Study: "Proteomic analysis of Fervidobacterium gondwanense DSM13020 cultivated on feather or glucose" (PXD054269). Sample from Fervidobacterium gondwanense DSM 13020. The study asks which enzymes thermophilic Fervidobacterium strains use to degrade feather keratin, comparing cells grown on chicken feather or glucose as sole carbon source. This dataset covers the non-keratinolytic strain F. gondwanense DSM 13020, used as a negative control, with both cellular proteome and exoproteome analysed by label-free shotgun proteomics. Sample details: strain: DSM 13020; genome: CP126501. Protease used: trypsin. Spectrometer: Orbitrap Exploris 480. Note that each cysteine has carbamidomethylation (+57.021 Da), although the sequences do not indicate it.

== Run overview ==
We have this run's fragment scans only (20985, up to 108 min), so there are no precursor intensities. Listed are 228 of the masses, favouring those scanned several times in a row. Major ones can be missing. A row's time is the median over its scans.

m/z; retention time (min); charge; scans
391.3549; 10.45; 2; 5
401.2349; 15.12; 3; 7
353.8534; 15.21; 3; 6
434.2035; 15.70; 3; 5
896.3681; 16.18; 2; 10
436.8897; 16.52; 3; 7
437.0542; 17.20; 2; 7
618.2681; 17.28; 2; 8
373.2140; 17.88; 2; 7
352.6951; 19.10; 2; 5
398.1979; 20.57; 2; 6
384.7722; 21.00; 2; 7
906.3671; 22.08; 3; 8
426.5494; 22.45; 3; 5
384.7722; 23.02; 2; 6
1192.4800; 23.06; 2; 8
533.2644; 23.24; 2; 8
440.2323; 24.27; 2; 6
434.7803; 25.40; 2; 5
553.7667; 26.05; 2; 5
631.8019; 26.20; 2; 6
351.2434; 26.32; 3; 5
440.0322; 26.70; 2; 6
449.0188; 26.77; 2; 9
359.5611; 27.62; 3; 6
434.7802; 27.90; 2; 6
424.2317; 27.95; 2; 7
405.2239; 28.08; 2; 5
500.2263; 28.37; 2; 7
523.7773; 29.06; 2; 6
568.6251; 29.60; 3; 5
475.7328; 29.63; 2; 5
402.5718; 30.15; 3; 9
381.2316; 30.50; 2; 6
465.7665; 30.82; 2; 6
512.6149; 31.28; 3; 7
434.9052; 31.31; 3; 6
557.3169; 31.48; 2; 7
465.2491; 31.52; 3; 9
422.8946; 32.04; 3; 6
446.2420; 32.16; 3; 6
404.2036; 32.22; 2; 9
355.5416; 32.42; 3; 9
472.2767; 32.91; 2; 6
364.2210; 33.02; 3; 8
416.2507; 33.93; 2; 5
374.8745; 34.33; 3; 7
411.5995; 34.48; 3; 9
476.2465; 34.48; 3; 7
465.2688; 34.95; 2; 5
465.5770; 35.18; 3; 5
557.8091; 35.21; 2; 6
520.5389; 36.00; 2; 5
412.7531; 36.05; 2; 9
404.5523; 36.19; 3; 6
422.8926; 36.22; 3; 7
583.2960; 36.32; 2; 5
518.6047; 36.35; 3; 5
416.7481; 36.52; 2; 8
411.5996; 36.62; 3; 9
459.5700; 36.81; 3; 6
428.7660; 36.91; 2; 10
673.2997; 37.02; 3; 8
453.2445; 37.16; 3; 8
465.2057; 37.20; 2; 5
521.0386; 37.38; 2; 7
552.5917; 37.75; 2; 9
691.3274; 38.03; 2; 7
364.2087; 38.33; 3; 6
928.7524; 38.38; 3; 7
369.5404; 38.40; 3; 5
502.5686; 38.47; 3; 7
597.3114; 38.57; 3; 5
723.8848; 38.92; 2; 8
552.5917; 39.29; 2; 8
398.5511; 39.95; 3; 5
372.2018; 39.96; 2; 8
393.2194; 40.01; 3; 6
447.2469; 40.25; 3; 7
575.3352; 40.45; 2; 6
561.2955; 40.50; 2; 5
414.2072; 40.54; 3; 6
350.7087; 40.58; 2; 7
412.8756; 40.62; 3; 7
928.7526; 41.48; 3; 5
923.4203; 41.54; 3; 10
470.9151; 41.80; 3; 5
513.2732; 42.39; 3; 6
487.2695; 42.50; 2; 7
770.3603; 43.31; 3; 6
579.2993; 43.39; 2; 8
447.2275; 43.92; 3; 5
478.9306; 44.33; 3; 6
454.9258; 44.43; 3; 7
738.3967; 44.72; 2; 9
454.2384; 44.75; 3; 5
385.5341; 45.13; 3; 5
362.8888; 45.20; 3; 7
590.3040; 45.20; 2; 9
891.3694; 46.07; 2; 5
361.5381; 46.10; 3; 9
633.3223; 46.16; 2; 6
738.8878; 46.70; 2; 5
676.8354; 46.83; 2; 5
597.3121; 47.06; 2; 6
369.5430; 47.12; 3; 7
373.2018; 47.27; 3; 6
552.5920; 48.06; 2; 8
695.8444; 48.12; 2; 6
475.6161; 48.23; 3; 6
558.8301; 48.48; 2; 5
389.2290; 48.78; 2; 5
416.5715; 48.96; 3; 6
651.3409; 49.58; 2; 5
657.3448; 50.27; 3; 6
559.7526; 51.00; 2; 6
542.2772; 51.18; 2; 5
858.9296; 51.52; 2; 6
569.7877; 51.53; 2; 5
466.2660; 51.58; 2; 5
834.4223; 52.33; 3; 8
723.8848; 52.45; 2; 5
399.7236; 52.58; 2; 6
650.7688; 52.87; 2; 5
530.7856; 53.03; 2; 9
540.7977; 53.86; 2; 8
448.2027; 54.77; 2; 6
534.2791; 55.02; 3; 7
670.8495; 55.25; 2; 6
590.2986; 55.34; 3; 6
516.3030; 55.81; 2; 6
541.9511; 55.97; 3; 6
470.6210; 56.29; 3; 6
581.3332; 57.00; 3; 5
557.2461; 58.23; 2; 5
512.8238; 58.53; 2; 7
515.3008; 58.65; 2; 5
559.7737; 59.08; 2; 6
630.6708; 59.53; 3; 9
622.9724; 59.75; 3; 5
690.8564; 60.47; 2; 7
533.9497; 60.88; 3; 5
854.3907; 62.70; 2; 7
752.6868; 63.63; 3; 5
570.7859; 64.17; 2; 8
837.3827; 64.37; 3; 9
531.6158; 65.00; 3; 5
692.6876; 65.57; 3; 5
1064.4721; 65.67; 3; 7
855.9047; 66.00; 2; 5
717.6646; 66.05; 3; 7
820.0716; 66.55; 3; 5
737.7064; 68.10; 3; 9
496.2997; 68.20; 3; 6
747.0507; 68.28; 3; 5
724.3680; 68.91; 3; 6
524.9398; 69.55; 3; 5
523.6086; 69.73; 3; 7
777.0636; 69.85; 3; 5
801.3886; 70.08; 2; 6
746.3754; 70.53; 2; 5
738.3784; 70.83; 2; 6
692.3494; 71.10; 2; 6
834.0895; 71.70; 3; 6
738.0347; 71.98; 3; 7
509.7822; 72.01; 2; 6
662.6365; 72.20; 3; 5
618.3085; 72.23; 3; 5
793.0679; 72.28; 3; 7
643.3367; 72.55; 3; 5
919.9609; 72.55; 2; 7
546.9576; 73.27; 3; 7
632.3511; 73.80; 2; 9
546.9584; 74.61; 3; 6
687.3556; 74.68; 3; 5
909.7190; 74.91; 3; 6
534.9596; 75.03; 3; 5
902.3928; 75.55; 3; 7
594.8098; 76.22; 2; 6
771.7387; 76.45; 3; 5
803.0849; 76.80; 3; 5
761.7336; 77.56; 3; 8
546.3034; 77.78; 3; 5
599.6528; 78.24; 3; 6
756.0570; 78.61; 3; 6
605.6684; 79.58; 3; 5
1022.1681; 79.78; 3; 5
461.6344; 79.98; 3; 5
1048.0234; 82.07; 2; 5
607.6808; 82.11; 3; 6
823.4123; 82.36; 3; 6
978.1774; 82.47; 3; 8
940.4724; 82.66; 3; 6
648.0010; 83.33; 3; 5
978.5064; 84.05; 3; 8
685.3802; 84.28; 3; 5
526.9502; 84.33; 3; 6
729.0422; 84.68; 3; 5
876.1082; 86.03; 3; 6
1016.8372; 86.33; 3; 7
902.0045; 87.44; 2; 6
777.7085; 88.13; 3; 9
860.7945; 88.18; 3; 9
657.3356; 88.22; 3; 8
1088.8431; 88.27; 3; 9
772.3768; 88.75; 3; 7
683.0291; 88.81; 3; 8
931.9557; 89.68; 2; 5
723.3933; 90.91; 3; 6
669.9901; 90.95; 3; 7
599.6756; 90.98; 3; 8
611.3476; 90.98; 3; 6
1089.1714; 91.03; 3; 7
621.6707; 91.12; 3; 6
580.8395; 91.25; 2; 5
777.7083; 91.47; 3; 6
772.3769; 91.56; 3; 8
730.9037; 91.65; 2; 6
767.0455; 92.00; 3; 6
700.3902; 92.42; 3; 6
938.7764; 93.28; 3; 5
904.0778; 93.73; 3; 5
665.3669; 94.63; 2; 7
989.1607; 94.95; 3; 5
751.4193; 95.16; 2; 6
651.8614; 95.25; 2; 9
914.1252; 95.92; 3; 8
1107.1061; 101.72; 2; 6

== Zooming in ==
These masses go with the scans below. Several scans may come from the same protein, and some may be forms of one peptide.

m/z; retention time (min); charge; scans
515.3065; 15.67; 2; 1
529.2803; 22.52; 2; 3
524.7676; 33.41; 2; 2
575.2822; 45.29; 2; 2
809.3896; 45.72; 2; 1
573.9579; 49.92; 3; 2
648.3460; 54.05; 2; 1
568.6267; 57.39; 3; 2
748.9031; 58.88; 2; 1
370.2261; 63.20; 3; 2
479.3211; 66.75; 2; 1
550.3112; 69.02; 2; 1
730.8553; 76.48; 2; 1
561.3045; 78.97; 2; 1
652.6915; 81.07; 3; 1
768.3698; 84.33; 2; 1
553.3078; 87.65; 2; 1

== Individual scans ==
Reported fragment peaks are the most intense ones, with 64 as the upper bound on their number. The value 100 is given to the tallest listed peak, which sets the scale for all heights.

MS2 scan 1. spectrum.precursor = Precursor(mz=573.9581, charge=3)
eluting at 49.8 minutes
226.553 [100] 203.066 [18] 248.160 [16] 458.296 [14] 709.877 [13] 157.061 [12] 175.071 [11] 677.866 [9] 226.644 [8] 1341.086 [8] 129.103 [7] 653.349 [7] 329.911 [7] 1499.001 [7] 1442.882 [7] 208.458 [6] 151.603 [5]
Likeliest peptide: SDVNELVM(ox)SRDPLTK [probable]
Peak labels: b_2 at 203.066, y_2 at 248.160, y_4 at 458.296, y_12²⁺ at 709.877, a_2 at 175.071, y_12-CH4SO²⁺ at 677.866, y_1-H2O at 129.103

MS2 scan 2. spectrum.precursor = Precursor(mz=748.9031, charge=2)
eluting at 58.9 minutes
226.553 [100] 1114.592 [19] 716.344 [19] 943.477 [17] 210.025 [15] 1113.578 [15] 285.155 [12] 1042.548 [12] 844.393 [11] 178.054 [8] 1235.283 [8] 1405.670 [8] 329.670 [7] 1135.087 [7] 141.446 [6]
Likeliest peptide: IGNVAVVQPSNWGR [probable]
Peak labels: y_6 at 716.344, y_8 at 943.477, y_10 at 1113.578, b_3 at 285.155, y_9 at 1042.548, y_7 at 844.393

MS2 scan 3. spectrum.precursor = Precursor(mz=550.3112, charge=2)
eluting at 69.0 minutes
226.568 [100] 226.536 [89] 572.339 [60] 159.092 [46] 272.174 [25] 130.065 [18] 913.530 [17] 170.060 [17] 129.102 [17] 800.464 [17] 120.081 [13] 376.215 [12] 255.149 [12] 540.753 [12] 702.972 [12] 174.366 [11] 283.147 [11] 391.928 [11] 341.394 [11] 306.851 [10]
Likeliest peptide: WLDIPVGTAK [probable]
Peak labels: y_6 at 572.339, W immonium at 159.092, a_2 at 272.174, y_9 at 913.530, y_1-H2O at 129.102, y_8 at 800.464, y_4 at 376.215

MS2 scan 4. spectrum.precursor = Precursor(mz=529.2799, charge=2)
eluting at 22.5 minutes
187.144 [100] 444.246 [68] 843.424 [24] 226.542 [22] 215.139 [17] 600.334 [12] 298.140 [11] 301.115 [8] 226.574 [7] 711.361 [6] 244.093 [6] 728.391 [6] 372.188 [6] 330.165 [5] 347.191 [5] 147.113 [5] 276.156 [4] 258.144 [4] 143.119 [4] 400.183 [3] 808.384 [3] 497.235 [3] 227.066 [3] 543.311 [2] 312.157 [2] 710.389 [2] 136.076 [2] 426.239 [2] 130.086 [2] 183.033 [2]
Likeliest peptide: TLDQGVPAEK [secure]
Peak labels: a_2 at 187.144, y_4 at 444.246, y_8 at 843.424, b_2 at 215.139, y_6 at 600.334, PAE internal at 298.140, DQG internal at 301.115, b_7 at 711.361, DQ internal at 244.093, y_7 at 728.391, b_3 at 330.165, y_3 at 347.191, y_1 at 147.113, y_2 at 276.156, y_2-H2O at 258.144, DQGV internal at 400.183, b_5-H2O at 497.235, y_5 at 543.311, b_3-H2O at 312.157, y_7-H2O at 710.389, y_4-H2O at 426.239, y_1-NH3 at 130.086

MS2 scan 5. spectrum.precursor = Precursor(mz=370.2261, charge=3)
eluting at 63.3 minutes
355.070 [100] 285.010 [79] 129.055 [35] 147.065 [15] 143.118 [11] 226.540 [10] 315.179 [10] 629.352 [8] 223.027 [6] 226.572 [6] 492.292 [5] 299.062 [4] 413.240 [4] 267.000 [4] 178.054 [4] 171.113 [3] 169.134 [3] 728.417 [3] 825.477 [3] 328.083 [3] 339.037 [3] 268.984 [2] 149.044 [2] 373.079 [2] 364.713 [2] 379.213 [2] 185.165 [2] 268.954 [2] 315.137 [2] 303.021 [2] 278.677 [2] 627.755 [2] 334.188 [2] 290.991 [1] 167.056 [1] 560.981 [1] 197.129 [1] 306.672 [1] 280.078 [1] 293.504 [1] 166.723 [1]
Likeliest peptide: AVIPVHLFGR [probable]
Peak labels: a_2 at 143.118, y_5²⁺ at 315.179, y_5 at 629.352, y_4 at 492.292, y_7²⁺ at 413.240, b_2 at 171.113, y_6 at 728.417, y_7 at 825.477, y_6²⁺ at 364.713, y_3 at 379.213

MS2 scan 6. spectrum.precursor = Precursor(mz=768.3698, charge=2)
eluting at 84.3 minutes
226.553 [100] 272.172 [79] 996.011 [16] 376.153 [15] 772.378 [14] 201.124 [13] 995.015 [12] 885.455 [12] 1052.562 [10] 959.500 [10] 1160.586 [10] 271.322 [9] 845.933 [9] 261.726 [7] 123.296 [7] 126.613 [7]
Likeliest peptide: DIM(ox)FQIWQADPR [probable]
Peak labels: y_2 at 272.172, b_3 at 376.153, y_6 at 772.378, a_2 at 201.124, y_7 at 885.455, y_9 at 1160.586

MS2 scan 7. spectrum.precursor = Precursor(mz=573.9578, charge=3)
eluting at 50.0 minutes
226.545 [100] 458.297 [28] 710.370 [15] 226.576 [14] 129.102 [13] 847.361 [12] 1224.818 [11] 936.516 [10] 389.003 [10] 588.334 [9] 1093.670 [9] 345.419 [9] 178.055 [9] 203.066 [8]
Likeliest peptide: SDVNELVM(ox)SRDPLTK [uncertain]
Peak labels: y_4 at 458.297, y_1-H2O at 129.102, y_10²⁺ at 588.334, b_2 at 203.066

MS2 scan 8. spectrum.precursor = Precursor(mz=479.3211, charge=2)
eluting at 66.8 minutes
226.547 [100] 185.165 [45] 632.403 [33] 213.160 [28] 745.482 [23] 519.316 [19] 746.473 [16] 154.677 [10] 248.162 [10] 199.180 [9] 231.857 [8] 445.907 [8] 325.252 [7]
Likeliest peptide: VLILGLTTK [secure]
Peak labels: a_2 at 185.165, y_6 at 632.403, b_2 at 213.160, y_7 at 745.482, y_5 at 519.316, y_2 at 248.162

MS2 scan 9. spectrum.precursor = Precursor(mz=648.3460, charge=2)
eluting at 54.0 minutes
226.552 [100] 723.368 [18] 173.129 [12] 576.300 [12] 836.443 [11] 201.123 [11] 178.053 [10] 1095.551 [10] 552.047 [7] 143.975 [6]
Likeliest peptide: ISSTALFTNDVK [probable]
Peak labels: y_6 at 723.368, a_2 at 173.129, y_5 at 576.300, y_7 at 836.443, b_2 at 201.123, y_10 at 1095.551

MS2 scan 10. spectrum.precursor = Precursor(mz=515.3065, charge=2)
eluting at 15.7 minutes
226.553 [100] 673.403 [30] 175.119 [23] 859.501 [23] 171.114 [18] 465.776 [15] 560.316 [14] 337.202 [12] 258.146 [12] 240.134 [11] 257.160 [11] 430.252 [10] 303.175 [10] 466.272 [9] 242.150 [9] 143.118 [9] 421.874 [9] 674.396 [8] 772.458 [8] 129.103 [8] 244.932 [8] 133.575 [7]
Likeliest peptide: VASVIKEQR [secure]
Peak labels: y_5 at 673.403, y_1 at 175.119, y_7 at 859.501, b_2 at 171.114, y_8²⁺ at 465.776, y_4 at 560.316, y_5²⁺ at 337.202, b_3 at 258.146, b_3-H2O at 240.134, y_7²⁺ at 430.252, y_2 at 303.175, a_2 at 143.118, y_6 at 772.458

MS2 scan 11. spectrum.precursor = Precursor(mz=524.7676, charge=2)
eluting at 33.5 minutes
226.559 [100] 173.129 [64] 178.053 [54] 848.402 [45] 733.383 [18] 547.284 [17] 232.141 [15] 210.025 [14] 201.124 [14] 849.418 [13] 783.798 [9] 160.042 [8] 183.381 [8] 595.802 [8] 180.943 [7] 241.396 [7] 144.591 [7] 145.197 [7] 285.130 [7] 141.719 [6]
Likeliest peptide: TVDSVLSDGR [probable]
Peak labels: a_2 at 173.129, y_7 at 733.383, y_5 at 547.284, y_2 at 232.141, b_2 at 201.124

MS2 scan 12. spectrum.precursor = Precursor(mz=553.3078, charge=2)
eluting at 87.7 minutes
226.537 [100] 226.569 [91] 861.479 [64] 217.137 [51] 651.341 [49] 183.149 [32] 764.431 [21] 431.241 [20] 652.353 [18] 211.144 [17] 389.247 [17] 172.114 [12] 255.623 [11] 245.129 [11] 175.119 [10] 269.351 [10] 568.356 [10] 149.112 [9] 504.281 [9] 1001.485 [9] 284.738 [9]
Likeliest peptide: MIPLFDLTR [secure]
Peak labels: y_7 at 861.479, a_2 at 217.137, y_5 at 651.341, IP-CO internal at 183.149, y_6 at 764.431, y_7²⁺ at 431.241, IP internal at 211.144, y_3 at 389.247, b_2 at 245.129, y_1 at 175.119, y_4 at 504.281

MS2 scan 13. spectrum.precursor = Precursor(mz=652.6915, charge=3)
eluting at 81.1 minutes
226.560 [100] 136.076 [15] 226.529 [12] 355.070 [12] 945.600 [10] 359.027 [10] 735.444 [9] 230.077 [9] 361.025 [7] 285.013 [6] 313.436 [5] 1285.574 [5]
Likeliest peptide: NDIGTALYYPLPLHLQK [uncertain]
Peak labels: Y immonium at 136.076, y_8 at 945.600, y_6 at 735.444, b_2 at 230.077

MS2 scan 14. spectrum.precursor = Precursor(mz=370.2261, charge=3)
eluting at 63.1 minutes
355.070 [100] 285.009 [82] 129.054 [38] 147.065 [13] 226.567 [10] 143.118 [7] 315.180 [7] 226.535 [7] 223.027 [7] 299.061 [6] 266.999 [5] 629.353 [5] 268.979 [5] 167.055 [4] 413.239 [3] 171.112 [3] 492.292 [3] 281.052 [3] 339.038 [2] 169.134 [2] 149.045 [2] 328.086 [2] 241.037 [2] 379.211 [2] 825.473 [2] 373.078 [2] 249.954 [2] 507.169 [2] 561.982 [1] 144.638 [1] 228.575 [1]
Same precursor as scan 5 and at about the same time. Recurring here: scan 5's b_2, y_3, y_4, y_5, y_5²⁺, y_7 and y_7²⁺.
Likeliest peptide: AVIPVHLFGR [probable]
Peak labels: a_2 at 143.118, y_5²⁺ at 315.180, y_5 at 629.353, y_7²⁺ at 413.239, b_2 at 171.112, y_4 at 492.292, y_3 at 379.211, y_7 at 825.473

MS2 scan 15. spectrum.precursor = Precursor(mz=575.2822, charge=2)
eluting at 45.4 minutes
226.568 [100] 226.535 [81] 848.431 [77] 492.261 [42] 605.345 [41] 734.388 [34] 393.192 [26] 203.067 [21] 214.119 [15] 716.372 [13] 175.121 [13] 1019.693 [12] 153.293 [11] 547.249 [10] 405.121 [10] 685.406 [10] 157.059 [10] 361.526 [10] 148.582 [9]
Likeliest peptide: SDVNELVMSR [secure]
Peak labels: y_7 at 848.431, y_4 at 492.261, y_5 at 605.345, y_6 at 734.388, y_3 at 393.192, b_2 at 203.067, VN internal at 214.119, y_6-H2O at 716.372, y_1 at 175.121

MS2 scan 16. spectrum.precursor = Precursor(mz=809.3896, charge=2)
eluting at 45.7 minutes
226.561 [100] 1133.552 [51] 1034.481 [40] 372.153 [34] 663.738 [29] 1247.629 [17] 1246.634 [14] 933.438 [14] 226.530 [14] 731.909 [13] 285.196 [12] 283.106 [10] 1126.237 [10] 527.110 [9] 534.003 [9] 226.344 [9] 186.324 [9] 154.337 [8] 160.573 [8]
Likeliest peptide: GDAGAIVTNDDTLAER [probable]
Peak labels: y_10 at 1133.552, y_9 at 1034.481, b_5 at 372.153, y_11 isotope at 1247.629, y_11 at 1246.634, y_8 at 933.438, b_4-H2O at 283.106

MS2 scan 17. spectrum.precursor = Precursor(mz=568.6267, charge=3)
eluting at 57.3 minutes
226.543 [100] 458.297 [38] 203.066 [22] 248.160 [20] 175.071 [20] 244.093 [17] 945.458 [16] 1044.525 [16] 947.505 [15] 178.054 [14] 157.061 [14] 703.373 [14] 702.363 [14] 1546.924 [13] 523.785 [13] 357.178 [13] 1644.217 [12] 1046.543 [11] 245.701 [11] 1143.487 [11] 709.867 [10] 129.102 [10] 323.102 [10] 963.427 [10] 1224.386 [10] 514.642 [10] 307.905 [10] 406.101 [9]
Relative to scan 1, this peptide measures about 15.99 Da lighter. Recurring here: that scan's b_2, y_2 and y_4.
Likeliest peptide: SDVNELVMSRDPLTK [probable]
Peak labels: y_4 at 458.297, b_2 at 203.066, y_2 at 248.160, a_2 at 175.071, y_8 at 947.505, y_9²⁺ at 523.785, NEL internal at 357.178, y_1-H2O at 129.102

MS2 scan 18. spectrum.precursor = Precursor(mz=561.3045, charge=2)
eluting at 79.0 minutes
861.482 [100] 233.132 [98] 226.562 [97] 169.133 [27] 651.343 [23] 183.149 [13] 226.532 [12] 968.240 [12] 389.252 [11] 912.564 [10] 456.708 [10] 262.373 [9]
Against scan 12, the neutral mass is about 15.99 Da heavier. The peaks in common include scan 12's y_3, y_5 and y_7.
Likeliest peptide: M(ox)IPLFDLTR [probable]
Peak labels: y_7 at 861.482, a_2 at 233.132, y_5 at 651.343, y_3 at 389.252

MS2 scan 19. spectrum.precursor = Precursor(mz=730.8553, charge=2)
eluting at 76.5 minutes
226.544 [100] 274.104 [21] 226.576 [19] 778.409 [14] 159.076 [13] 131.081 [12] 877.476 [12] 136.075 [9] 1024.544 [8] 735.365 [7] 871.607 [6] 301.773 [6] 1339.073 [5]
Likeliest peptide: SADYFVFENGLAK [probable]
Peak labels: b_3 at 274.104, y_7 at 778.409, b_2 at 159.076, a_2 at 131.081, y_8 at 877.476, Y immonium at 136.075, y_9 at 1024.544

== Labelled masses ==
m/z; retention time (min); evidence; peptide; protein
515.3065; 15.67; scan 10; VASVIKEQR; 2',3'-cyclic-nucleotide 2'-phosphodiesterase / 3'-nucleotidase (A0A1M7SJK9)
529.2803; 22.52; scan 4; TLDQGVPAEK; Carbohydrate ABC transporter substrate-binding protein, CUT1 family (A0A1M7TCI3)
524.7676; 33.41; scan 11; TVDSVLSDGR; dTDP-4-amino-4,6-dideoxygalactose transaminase (A0A1M7T9U2)
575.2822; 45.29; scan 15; SDVNELVMSR; Carbohydrate ABC transporter substrate-binding protein, CUT1 family (A0A1M7TCI3)
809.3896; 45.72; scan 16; GDAGAIVTNDDTLAER; dTDP-4-amino-4,6-dideoxygalactose transaminase (A0A1M7T9U2)
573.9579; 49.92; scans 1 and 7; SDVNELVM(ox)SRDPLTK; Carbohydrate ABC transporter substrate-binding protein, CUT1 family (A0A1M7TCI3)
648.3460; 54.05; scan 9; ISSTALFTNDVK; 2',3'-cyclic-nucleotide 2'-phosphodiesterase / 3'-nucleotidase (A0A1M7SJK9)
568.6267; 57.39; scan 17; SDVNELVMSRDPLTK; Carbohydrate ABC transporter substrate-binding protein, CUT1 family (A0A1M7TCI3)
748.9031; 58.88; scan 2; IGNVAVVQPSNWGR; 2',3'-cyclic-nucleotide 2'-phosphodiesterase / 3'-nucleotidase (A0A1M7SJK9)
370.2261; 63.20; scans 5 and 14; AVIPVHLFGR; dTDP-4-amino-4,6-dideoxygalactose transaminase (A0A1M7T9U2)
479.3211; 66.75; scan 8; VLILGLTTK; 2',3'-cyclic-nucleotide 2'-phosphodiesterase / 3'-nucleotidase (A0A1M7SJK9)
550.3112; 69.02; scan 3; WLDIPVGTAK; 2',3'-cyclic-nucleotide 2'-phosphodiesterase / 3'-nucleotidase (A0A1M7SJK9)
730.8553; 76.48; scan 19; SADYFVFENGLAK; 2',3'-cyclic-nucleotide 2'-phosphodiesterase / 3'-nucleotidase (A0A1M7SJK9)
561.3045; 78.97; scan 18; M(ox)IPLFDLTR; dTDP-4-amino-4,6-dideoxygalactose transaminase (A0A1M7T9U2)
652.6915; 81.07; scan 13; NDIGTALYYPLPLHLQK (uncertain); dTDP-4-amino-4,6-dideoxygalactose transaminase (A0A1M7T9U2), if the peptide is right
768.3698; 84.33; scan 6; DIM(ox)FQIWQADPR; Carbohydrate ABC transporter substrate-binding protein, CUT1 family (A0A1M7TCI3)
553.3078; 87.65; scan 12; MIPLFDLTR; dTDP-4-amino-4,6-dideoxygalactose transaminase (A0A1M7T9U2)

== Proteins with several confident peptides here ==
- Scans 1, 4, 6, 15 and 17: 4 peptides of Carbohydrate ABC transporter substrate-binding protein, CUT1 family (SAMN02745226_01831, A0A1M7TCI3). These scans cover residues 309-320, 325-339 and 372-381 of its 395 residues. Scan 7 may belong here too.
- Scans 2, 3, 8, 9, 10 and 19: 6 peptides of 2',3'-cyclic-nucleotide 2'-phosphodiesterase / 3'-nucleotidase (SAMN02745226_00951, A0A1M7SJK9). These scans cover residues 54-62, 163-171, 261-274, 326-335, 369-380 and 419-431 of its 598 residues.
- Scans 5, 11, 12, 14, 16 and 18: 4 peptides of dTDP-4-amino-4,6-dideoxygalactose transaminase (SAMN02745226_01755, A0A1M7T9U2). These scans cover residues 1-9, 21-30, 127-136 and 196-211 of its 376 residues. Scan 13 may belong here too.